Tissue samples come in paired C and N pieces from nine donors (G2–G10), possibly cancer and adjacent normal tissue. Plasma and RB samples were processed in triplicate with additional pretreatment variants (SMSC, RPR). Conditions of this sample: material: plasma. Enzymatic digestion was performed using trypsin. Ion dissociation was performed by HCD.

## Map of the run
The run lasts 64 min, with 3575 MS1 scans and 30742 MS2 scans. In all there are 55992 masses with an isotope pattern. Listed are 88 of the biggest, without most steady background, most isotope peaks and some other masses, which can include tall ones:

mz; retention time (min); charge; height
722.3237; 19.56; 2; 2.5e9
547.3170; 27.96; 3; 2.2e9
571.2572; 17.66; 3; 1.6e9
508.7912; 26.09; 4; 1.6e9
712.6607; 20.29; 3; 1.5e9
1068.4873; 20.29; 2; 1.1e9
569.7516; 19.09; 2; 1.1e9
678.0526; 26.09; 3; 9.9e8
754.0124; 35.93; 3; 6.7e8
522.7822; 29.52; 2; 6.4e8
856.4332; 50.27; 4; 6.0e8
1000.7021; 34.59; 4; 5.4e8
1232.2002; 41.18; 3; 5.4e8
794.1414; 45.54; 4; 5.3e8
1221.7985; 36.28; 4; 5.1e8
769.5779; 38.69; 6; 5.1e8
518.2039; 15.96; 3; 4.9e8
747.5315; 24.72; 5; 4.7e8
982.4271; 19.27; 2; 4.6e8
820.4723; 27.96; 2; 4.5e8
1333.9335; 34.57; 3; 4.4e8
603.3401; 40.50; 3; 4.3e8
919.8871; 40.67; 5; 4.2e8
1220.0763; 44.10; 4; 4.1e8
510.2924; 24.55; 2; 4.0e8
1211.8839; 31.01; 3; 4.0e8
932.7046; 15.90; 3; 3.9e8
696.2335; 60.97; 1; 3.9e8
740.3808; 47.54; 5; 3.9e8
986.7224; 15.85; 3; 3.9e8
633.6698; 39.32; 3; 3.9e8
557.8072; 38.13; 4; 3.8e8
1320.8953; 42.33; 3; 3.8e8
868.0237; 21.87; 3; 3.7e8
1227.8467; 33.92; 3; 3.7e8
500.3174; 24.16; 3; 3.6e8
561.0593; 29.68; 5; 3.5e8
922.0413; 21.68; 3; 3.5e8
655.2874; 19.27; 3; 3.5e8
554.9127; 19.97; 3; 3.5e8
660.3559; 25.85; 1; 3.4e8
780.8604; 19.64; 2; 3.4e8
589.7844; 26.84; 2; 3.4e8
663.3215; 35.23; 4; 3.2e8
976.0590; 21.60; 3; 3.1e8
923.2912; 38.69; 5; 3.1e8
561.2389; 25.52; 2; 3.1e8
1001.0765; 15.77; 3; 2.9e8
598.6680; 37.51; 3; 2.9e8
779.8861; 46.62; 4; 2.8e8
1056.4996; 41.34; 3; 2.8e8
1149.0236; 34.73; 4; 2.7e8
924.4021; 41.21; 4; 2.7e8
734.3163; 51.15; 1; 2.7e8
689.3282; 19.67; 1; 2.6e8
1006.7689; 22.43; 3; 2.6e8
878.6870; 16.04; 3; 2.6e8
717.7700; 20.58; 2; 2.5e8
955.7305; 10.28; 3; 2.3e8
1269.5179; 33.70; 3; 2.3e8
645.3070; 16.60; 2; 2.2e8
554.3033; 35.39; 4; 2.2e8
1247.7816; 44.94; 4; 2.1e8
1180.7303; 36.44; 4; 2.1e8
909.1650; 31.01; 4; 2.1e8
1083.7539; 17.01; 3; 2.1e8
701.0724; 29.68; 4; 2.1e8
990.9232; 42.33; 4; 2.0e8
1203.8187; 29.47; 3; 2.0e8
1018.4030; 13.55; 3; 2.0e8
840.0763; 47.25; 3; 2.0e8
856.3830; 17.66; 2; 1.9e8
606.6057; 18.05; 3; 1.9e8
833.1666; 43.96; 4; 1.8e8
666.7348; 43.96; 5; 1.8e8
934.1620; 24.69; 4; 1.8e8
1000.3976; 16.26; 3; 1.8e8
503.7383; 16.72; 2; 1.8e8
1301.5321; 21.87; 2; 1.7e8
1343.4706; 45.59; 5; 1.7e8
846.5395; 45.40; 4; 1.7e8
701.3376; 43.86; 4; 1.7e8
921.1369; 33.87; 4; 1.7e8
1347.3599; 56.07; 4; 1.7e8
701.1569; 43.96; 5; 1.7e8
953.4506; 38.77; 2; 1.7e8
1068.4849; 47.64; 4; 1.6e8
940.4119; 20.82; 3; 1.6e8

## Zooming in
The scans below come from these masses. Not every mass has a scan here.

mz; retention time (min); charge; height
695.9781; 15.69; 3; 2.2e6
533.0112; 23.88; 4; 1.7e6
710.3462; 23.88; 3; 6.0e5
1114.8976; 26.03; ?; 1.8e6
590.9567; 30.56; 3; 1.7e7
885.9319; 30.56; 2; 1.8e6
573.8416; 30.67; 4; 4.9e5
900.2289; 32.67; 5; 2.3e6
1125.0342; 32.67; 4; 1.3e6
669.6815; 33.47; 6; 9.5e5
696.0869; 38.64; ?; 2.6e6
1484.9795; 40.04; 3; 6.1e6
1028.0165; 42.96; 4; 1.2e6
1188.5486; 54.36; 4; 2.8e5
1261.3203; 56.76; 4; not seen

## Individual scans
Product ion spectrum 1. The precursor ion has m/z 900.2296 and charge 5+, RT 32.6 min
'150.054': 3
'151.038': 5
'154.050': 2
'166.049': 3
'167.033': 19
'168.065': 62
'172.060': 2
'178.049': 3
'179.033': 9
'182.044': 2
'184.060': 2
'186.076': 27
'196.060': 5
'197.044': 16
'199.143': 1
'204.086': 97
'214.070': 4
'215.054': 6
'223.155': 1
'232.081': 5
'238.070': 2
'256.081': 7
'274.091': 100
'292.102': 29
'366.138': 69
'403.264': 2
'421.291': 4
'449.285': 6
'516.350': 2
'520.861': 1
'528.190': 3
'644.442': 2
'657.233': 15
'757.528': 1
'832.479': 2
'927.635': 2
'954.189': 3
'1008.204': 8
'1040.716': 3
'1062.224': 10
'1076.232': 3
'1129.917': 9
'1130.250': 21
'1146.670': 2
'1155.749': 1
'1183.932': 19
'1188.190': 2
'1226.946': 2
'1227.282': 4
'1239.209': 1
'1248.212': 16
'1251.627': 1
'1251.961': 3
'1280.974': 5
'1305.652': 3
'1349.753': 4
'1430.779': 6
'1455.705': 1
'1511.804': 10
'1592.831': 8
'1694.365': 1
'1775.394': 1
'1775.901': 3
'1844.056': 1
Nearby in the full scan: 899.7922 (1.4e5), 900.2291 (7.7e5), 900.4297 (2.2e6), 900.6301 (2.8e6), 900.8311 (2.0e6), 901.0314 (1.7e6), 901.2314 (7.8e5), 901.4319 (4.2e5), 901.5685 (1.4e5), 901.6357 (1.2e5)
Explained peaks:
m/z 403.264: y3
m/z 516.350: y4
m/z 644.442: y5
m/z 757.528: y6
m/z 927.635: y8
m/z 1040.716: y9
m/z 520.861: y9^2
m/z 1155.749: y10
m/z 1844.056: y16
m/z 199.143: b2
m/z 449.285: b4
m/z 421.291: a4
m/z 168.065: HexNAc-2H2O
m/z 186.076: HexNAc-H2O
m/z 204.086: HexNAc
m/z 274.091: NeuAc-H2O
m/z 292.102: NeuAc
m/z 366.138: HexHexNAc
m/z 528.190: Hex2HexNAc
m/z 657.233: HexHexNAcNeuAc
m/z 832.479: Y1^3
m/z 954.189: Y3^3
m/z 1008.204: Y4^3
m/z 1062.224: Y5^3
m/z 1146.670: Y0^2
m/z 1248.212: Y1^2
m/z 1349.753: Y2^2
m/z 1430.779: Y3^2
m/z 1511.804: Y4^2
m/z 1592.831: Y5^2
Candidate: VVLHPN(+2204.77)YSQVDIGLIKLKQK (highly likely)

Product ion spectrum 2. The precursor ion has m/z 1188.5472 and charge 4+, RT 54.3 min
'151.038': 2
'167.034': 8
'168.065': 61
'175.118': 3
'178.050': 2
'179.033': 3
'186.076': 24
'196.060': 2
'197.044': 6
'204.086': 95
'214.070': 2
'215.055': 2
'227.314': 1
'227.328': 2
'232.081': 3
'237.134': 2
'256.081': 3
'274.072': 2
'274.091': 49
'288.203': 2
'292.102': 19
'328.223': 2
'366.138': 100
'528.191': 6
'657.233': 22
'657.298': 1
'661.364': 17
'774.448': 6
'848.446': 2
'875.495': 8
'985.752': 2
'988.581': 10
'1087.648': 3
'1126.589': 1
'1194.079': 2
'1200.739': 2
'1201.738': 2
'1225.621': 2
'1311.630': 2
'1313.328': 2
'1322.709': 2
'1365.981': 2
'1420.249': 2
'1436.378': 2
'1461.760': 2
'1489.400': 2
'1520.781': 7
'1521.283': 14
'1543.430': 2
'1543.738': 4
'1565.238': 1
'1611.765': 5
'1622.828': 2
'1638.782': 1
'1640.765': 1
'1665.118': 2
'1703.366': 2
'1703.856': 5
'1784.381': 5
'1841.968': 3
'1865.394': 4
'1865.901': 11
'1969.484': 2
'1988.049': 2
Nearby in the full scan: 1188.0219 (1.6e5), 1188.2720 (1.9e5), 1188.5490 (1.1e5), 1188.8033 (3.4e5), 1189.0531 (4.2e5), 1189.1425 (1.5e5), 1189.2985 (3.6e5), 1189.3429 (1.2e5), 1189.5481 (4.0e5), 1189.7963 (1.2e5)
Explained peaks:
m/z 175.118: y1
m/z 288.203: y2
m/z 661.364: y5
m/z 774.448: y6
m/z 875.495: y7
m/z 988.581: y8
m/z 1087.648: y9
m/z 1200.739: y10
m/z 1988.049: y16
m/z 237.134: b2
m/z 168.065: HexNAc-2H2O
m/z 186.076: HexNAc-H2O
m/z 204.086: HexNAc
m/z 274.091: NeuAc-H2O
m/z 292.102: NeuAc
m/z 366.138: HexHexNAc
m/z 528.191: Hex2HexNAc
m/z 657.233: HexHexNAcNeuAc
m/z 1520.781: Y1^2
m/z 1784.381: Y4^2
m/z 1865.394: Y5^2
m/z 328.223: int(ITL)
m/z 1201.738: y10 iso1
m/z 1521.283: Y1^2 iso1
m/z 1865.901: Y5^2 iso1
Candidate: VHN(+1913.68)GSEILFSYFQDLVITLPFELR (highly likely)

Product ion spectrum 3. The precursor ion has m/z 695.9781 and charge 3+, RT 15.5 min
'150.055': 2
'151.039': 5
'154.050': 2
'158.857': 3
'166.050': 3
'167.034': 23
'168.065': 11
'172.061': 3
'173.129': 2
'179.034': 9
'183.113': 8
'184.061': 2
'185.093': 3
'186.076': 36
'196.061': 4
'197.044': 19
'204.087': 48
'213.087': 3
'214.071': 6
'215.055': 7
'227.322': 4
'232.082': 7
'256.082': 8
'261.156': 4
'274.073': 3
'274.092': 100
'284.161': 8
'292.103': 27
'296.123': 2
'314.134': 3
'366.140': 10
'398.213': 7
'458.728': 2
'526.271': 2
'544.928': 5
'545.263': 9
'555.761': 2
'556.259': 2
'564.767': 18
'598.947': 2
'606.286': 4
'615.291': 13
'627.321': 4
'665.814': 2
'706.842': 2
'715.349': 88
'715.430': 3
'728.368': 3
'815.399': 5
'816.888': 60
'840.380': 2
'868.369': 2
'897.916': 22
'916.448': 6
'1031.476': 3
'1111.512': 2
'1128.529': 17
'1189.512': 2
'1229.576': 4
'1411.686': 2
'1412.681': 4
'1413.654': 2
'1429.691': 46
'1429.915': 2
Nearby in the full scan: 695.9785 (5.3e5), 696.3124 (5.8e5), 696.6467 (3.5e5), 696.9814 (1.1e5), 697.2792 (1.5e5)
Explained peaks:
m/z 261.156: y2
m/z 398.213: y3
m/z 526.271: y4
m/z 627.321: y5
m/z 728.368: y6
m/z 815.399: y7
m/z 916.448: y8
m/z 458.728: y8^2
m/z 1031.476: y9
m/z 1128.529: y10
m/z 564.767: y10^2
m/z 1229.576: y11
m/z 665.814: y12^2
m/z 555.761: y10-H2O^2
m/z 556.259: y10-NH3^2
m/z 606.286: y11-H2O^2
m/z 183.113: b2-H2O
m/z 284.161: b3-H2O
m/z 173.129: a2
m/z 168.065: HexNAc-2H2O
m/z 186.076: HexNAc-H2O
m/z 204.087: HexNAc
m/z 274.092: NeuAc-H2O
m/z 292.103: NeuAc
m/z 366.140: HexHexNAc
m/z 544.928: Y1^3
m/z 715.349: Y0^2
m/z 816.888: Y1^2
m/z 1429.691: Y0
m/z 185.093: int(PD-CO)
m/z 213.087: int(PD)
m/z 296.123: int(TPD-H2O)
m/z 314.134: int(TPD)
m/z 545.263: Y1^3 iso1
Candidate: VTTPDTSTTQHNK + O-linked sugar of composition HexNAc1Hex1NeuAc1 (+656.228 Da) (site open) (highly likely)

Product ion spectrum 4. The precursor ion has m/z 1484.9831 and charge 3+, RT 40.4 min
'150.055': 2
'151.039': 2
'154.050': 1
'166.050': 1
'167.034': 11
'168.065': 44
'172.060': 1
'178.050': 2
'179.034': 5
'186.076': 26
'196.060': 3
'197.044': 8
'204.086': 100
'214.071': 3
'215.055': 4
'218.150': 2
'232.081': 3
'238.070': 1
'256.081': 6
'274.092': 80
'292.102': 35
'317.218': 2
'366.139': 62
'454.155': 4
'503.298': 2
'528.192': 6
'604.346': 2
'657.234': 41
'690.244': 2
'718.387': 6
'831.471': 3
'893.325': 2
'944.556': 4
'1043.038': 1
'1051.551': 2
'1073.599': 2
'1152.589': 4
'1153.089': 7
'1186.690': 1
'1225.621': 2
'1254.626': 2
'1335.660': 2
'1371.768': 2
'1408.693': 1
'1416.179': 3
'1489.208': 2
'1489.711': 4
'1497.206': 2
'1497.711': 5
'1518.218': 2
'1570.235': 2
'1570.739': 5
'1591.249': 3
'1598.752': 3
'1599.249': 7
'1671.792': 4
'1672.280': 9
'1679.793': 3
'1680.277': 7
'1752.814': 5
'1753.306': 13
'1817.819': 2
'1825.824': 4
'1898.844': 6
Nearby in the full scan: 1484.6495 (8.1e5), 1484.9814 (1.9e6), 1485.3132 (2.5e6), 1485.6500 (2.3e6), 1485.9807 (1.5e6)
Explained peaks:
m/z 218.150: y2
m/z 317.218: y3
m/z 503.298: y4
m/z 604.346: y5
m/z 718.387: y6
m/z 831.471: y7
m/z 944.556: y8
m/z 1073.599: y9
m/z 1186.690: y10
m/z 1371.768: y12
m/z 168.065: HexNAc-2H2O
m/z 186.076: HexNAc-H2O
m/z 204.086: HexNAc
m/z 274.092: NeuAc-H2O
m/z 292.102: NeuAc
m/z 366.139: HexHexNAc
m/z 528.192: Hex2HexNAc
m/z 657.234: HexHexNAcNeuAc
m/z 1152.589: Y1^2
m/z 1225.621: Y1+Fuc^2
m/z 1416.179: Y4^2
m/z 1497.206: Y5^2
m/z 1153.089: Y1^2 iso1
m/z 1497.711: Y5^2 iso1
Candidate: VLSN(+2350.83)NSDANLELINTWVAK as its M+1 isotope (highly likely)

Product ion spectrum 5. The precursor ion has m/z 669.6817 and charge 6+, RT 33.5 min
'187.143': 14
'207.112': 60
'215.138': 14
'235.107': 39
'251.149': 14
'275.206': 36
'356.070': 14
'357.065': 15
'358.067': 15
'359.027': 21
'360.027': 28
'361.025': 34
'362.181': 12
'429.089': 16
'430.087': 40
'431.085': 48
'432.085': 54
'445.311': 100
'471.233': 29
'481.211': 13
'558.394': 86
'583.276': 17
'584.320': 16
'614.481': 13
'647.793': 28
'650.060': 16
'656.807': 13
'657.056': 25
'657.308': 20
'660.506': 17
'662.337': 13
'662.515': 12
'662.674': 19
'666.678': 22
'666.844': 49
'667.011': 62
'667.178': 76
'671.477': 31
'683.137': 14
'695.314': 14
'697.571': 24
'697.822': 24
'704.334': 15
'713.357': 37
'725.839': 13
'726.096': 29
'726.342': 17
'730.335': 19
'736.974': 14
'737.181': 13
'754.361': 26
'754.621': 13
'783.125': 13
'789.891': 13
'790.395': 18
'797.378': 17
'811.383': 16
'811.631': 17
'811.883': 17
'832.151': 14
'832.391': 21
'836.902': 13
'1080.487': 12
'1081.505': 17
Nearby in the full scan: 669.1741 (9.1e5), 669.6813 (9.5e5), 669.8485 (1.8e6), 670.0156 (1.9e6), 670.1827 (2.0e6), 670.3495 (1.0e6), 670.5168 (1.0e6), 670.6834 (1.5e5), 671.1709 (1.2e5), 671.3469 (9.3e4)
Explained peaks:
m/z 275.206: y2
m/z 445.311: y4
m/z 558.394: y5
m/z 671.477: y6
m/z 235.107: b2
m/z 471.233: b4
m/z 584.320: b5
m/z 713.357: b6
m/z 583.276: b10^2
m/z 647.793: b11^2
m/z 704.334: b12^2
m/z 730.335: b19^3
m/z 207.112: a2
m/z 666.678: parent-H2O^6
m/z 666.844: parent-NH3^6
m/z 695.314: int(PMSHEL)
m/z 667.011: parent-NH3^6 iso1
m/z 667.178: parent-NH3^6 iso2
Candidate: SFVHLEPMSHELPC(+57.02)GHTQTVQAHYILNGGTLLGLKK (highly likely)

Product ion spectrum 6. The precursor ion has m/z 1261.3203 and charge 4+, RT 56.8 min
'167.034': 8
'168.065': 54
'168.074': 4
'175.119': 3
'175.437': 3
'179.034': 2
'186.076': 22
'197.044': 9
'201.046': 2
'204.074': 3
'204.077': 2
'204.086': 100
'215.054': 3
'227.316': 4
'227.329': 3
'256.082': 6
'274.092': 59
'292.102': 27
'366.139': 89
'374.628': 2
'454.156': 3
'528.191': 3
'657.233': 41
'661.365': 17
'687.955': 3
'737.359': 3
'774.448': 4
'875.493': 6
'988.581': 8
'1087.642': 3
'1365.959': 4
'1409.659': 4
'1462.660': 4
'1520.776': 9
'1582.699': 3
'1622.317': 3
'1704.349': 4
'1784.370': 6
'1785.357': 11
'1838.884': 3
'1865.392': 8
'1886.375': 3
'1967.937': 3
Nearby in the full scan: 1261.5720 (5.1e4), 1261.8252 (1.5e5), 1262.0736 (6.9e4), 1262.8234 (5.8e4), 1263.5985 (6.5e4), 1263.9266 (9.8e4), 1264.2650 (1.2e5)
Explained peaks:
m/z 175.119: y1
m/z 661.365: y5
m/z 774.448: y6
m/z 875.493: y7
m/z 988.581: y8
m/z 1087.642: y9
m/z 737.359: b7
m/z 168.065: HexNAc-2H2O
m/z 186.076: HexNAc-H2O
m/z 204.086: HexNAc
m/z 274.092: NeuAc-H2O
m/z 292.102: NeuAc
m/z 366.139: HexHexNAc
m/z 528.191: Hex2HexNAc
m/z 657.233: HexHexNAcNeuAc
m/z 1520.776: Y1^2
m/z 1622.317: Y2^2
m/z 1784.370: Y4^2
m/z 1865.392: Y5^2
Candidate: VHN(+2204.77)GSEILFSYFQDLVITLPFELR (highly likely)

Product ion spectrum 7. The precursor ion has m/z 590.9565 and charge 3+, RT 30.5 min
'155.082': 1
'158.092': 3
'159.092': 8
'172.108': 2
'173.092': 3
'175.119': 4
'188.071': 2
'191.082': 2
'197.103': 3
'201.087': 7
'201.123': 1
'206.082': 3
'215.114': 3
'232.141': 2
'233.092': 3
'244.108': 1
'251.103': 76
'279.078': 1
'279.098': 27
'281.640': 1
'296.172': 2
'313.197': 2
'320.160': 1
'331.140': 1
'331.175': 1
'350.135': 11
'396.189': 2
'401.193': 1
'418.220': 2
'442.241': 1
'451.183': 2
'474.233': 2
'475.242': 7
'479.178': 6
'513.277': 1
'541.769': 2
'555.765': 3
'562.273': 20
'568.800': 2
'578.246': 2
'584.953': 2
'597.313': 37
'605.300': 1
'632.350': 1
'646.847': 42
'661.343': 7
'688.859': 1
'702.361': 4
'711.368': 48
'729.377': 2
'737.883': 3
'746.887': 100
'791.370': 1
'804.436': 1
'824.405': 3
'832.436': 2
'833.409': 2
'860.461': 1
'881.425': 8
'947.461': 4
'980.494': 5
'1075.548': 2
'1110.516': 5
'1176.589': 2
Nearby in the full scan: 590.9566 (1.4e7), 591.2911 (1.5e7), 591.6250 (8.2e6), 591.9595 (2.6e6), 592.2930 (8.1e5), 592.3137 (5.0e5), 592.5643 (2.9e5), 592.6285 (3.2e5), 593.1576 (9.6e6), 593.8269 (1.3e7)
Explained peaks:
m/z 175.119: y1
m/z 232.141: y2
m/z 418.220: y3
m/z 475.242: y4
m/z 562.273: y5
m/z 281.640: y5^2
m/z 661.343: y6
m/z 331.175: y6^2
m/z 824.405: y7
m/z 881.425: y8
m/z 980.494: y9
m/z 568.800: y10^2
m/z 597.313: y11^2
m/z 646.847: y12^2
m/z 711.368: y13^2
m/z 746.887: y14^2
m/z 279.098: b2
m/z 350.135: b3
m/z 479.178: b4
m/z 578.246: b5
m/z 791.370: b7
m/z 396.189: b7^2
m/z 947.461: b9
m/z 474.233: b9^2
m/z 1110.516: b10
m/z 555.765: b10^2
m/z 605.300: b11^2
m/z 158.092: y1-NH3
m/z 215.114: y2-NH3
m/z 401.193: y3-NH3
m/z 1176.589: y11-NH3
m/z 702.361: y13-H2O^2
m/z 737.883: y14-H2O^2
m/z 251.103: a2
m/z 451.183: a4
m/z 584.953: parent-H2O^3
m/z 173.092: int(AE-CO)
m/z 201.087: int(AE)
m/z 244.108: int(GW)
m/z 313.197: int(VGR)
m/z 320.160: int(VGY)
m/z 331.140: int(SGW)
m/z 442.241: int(EVGR)
m/z 159.092: immonium W
Candidate: DYAEVGRVGYVSGWGR (almost certain)

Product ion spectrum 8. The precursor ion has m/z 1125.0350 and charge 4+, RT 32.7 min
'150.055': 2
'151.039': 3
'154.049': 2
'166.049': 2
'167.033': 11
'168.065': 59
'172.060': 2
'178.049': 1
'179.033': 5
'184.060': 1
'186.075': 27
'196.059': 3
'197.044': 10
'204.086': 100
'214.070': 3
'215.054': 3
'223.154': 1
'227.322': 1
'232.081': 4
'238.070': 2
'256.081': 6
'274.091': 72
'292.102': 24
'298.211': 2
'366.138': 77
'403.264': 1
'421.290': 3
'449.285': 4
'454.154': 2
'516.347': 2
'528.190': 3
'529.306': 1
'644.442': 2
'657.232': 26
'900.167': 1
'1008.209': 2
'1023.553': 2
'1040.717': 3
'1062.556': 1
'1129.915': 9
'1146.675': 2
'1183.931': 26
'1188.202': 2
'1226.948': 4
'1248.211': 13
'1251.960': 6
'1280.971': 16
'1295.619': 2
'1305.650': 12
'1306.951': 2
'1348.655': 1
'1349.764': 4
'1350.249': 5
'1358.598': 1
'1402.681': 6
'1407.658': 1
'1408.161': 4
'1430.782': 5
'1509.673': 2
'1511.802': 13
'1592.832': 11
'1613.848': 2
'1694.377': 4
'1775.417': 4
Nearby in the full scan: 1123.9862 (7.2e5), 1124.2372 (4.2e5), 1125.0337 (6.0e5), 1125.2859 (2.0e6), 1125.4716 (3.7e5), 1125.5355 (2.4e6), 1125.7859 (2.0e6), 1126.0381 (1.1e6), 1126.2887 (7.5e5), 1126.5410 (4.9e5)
Explained peaks:
m/z 403.264: y3
m/z 516.347: y4
m/z 644.442: y5
m/z 1040.717: y9
m/z 449.285: b4
m/z 421.290: a4
m/z 168.065: HexNAc-2H2O
m/z 186.075: HexNAc-H2O
m/z 204.086: HexNAc
m/z 274.091: NeuAc-H2O
m/z 292.102: NeuAc
m/z 366.138: HexHexNAc
m/z 528.190: Hex2HexNAc
m/z 657.232: HexHexNAcNeuAc
m/z 900.167: Y2^3
m/z 1008.209: Y4^3
m/z 1146.675: Y0^2
m/z 1248.211: Y1^2
m/z 1430.782: Y3^2
m/z 1511.802: Y4^2
m/z 1592.832: Y5^2
Candidate: VVLHPN(+2204.77)YSQVDIGLIKLKQK (highly likely)

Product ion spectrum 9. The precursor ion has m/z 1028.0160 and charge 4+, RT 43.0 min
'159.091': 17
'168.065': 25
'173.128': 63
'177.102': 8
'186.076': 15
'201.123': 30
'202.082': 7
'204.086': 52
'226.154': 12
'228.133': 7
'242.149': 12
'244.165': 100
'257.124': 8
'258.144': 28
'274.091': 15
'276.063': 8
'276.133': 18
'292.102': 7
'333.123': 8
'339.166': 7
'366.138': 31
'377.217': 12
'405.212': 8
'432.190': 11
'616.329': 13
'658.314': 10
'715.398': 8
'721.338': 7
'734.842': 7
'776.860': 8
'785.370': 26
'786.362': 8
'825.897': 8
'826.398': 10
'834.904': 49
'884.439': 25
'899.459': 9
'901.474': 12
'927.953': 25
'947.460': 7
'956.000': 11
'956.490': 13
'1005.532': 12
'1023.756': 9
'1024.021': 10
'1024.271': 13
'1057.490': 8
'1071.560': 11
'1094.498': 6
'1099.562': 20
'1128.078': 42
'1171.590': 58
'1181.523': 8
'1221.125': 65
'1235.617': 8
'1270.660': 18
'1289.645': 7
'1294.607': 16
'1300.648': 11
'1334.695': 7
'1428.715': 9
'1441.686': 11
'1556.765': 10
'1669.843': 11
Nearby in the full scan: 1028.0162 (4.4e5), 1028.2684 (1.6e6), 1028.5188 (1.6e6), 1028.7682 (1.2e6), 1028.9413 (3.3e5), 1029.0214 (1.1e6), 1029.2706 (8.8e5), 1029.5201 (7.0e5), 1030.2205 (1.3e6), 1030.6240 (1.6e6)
Explained peaks:
m/z 244.165: y2
m/z 616.329: y5
m/z 715.398: y6
m/z 901.474: y7
m/z 1300.648: y11
m/z 1428.715: y12
m/z 1556.765: y13
m/z 1669.843: y14
m/z 899.459: y15^2
m/z 956.000: y16^2
m/z 1005.532: y17^2
m/z 1099.562: y19^2
m/z 1128.078: y20^2
m/z 1171.590: y21^2
m/z 1221.125: y22^2
m/z 1270.660: y23^2
m/z 1334.695: y24^2
m/z 1235.617: y33^3
m/z 201.123: b2
m/z 258.144: b3
m/z 405.212: b4
m/z 1181.523: b11
m/z 1294.607: b12
m/z 1441.686: b13
m/z 721.338: b13^2
m/z 785.370: b14^2
m/z 834.904: b15^2
m/z 884.439: b16^2
m/z 927.953: b17^2
m/z 226.154: y2-H2O
m/z 776.860: b14-NH3^2
m/z 825.897: b15-H2O^2
m/z 826.398: b15-NH3^2
m/z 947.460: b18-H2O^2
m/z 173.128: a2
m/z 377.217: a4
m/z 1023.756: parent-NH3^4
m/z 202.082: int(SGG)
m/z 228.133: int(QV)
m/z 242.149: int(LQ)
m/z 257.124: int(QQ)
m/z 276.063: int(C(+57.02)D)
m/z 276.133: int(FQ)
m/z 333.123: int(SGGM)
m/z 159.091: immonium W
Candidate: SLGFC(+57.02)DTTNKGLFQVVSGGMVLQLQQGDQVWVEKDPK (almost certain)

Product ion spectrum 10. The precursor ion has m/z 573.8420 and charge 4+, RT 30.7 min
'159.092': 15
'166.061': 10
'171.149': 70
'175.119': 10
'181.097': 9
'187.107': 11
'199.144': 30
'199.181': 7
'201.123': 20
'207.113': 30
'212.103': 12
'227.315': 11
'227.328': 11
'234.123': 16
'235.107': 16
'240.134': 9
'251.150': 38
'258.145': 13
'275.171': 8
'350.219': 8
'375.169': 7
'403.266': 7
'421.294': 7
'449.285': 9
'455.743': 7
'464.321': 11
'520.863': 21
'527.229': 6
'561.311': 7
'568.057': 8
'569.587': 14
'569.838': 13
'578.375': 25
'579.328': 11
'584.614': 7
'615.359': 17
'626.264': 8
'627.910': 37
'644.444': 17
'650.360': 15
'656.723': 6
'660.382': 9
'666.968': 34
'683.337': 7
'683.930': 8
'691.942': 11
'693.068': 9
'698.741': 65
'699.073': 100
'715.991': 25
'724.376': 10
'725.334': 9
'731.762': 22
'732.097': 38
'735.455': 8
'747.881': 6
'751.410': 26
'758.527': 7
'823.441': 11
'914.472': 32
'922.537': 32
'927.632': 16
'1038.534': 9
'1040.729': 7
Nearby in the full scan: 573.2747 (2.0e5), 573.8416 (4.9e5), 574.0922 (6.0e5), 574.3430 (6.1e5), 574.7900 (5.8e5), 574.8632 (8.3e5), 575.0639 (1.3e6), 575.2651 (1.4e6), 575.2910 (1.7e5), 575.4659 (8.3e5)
Explained peaks:
m/z 275.171: y2
m/z 403.266: y3
m/z 644.444: y5
m/z 927.632: y8
m/z 464.321: y8^2
m/z 520.863: y9^2
m/z 578.375: y10^2
m/z 627.910: y11^2
m/z 691.942: y12^2
m/z 735.455: y13^2
m/z 922.537: y16^2
m/z 615.359: y16^3
m/z 698.741: y18^3
m/z 731.762: y19^3
m/z 199.144: b2
m/z 449.285: b4
m/z 660.382: b6
m/z 823.441: b7
m/z 455.743: b8^2
m/z 1038.534: b9
m/z 258.145: y2-NH3
m/z 171.149: a2
m/z 421.294: a4
m/z 569.587: parent-NH3^4
m/z 212.103: int(PN)
m/z 251.150: int(LH)
m/z 350.219: int(VLH)
m/z 375.169: int(PNY)
m/z 569.838: parent-NH3^4 iso1
m/z 699.073: y18^3 iso1
m/z 732.097: y19^3 iso1
Candidate: VVLHPNYSQVDIGLIKLKQK (almost certain)

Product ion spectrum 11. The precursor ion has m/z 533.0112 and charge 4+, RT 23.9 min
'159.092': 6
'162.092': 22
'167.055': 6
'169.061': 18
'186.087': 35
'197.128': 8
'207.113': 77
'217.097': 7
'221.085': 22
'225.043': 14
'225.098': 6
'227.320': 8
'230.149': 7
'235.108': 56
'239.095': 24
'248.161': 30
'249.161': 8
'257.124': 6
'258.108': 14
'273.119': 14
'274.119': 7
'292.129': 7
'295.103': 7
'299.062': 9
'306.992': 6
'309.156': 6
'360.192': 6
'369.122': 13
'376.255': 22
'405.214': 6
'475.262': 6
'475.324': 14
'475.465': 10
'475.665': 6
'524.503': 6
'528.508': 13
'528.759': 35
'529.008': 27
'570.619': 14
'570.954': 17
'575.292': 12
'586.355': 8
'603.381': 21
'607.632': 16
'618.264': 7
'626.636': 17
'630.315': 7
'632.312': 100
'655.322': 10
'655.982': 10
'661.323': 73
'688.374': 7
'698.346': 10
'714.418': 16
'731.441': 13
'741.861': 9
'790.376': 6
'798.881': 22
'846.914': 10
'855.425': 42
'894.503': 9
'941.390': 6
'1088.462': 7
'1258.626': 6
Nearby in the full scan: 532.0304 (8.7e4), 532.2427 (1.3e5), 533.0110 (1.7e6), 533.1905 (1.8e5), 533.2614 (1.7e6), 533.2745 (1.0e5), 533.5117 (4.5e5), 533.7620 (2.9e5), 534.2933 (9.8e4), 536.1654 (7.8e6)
Explained peaks:
m/z 248.161: y2
m/z 376.255: y3
m/z 475.324: y4
m/z 603.381: y5
m/z 731.441: y6
m/z 894.503: y7
m/z 1258.626: y10
m/z 698.346: y11^2
m/z 741.861: y12^2
m/z 798.881: y13^2
m/z 855.425: y14^2
m/z 570.619: y14^3
m/z 632.312: y16^3
m/z 661.323: y17^3
m/z 235.108: b2
m/z 292.129: b3
m/z 1088.462: b10
m/z 618.264: b11^2
m/z 230.149: y2-H2O
m/z 586.355: y5-NH3
m/z 714.418: y6-NH3
m/z 790.376: y13-NH3^2
m/z 846.914: y14-NH3^2
m/z 217.097: b2-H2O
m/z 274.119: b3-H2O
m/z 207.113: a2
m/z 528.508: parent-H2O^4
m/z 528.759: parent-NH3^4
m/z 186.087: int(GQ)
m/z 225.098: int(SH)
m/z 257.124: int(QQ)
m/z 273.119: int(SGQ)
m/z 529.008: parent-NH3^4 iso1
m/z 570.954: y14^3 iso1
Candidate: FSGQLNSHGC(+57.02)FYQQVKTK (almost certain)

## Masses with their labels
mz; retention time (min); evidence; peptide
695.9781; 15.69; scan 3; VTTPDTSTTQHNK plus O-linked sugar of composition HexNAc1Hex1NeuAc1 (+656.228 Da), site not determined
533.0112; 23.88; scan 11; FSGQLNSHGC(+57.02)FYQQVKTK
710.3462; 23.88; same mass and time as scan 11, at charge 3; FSGQLNSHGC(+57.02)FYQQVKTK
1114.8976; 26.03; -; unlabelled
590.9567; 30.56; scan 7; DYAEVGRVGYVSGWGR
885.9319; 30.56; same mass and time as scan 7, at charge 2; DYAEVGRVGYVSGWGR
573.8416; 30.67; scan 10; VVLHPNYSQVDIGLIKLKQK
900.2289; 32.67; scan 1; VVLHPN(+2204.77)YSQVDIGLIKLKQK
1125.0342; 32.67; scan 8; VVLHPN(+2204.77)YSQVDIGLIKLKQK
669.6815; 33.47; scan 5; SFVHLEPMSHELPC(+57.02)GHTQTVQAHYILNGGTLLGLKK
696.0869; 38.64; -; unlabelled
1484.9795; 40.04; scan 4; VLSN(+2350.83)NSDANLELINTWVAK as its M+1 isotope
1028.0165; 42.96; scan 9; SLGFC(+57.02)DTTNKGLFQVVSGGMVLQLQQGDQVWVEKDPK
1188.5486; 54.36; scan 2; VHN(+1913.68)GSEILFSYFQDLVITLPFELR
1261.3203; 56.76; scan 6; VHN(+2204.77)GSEILFSYFQDLVITLPFELR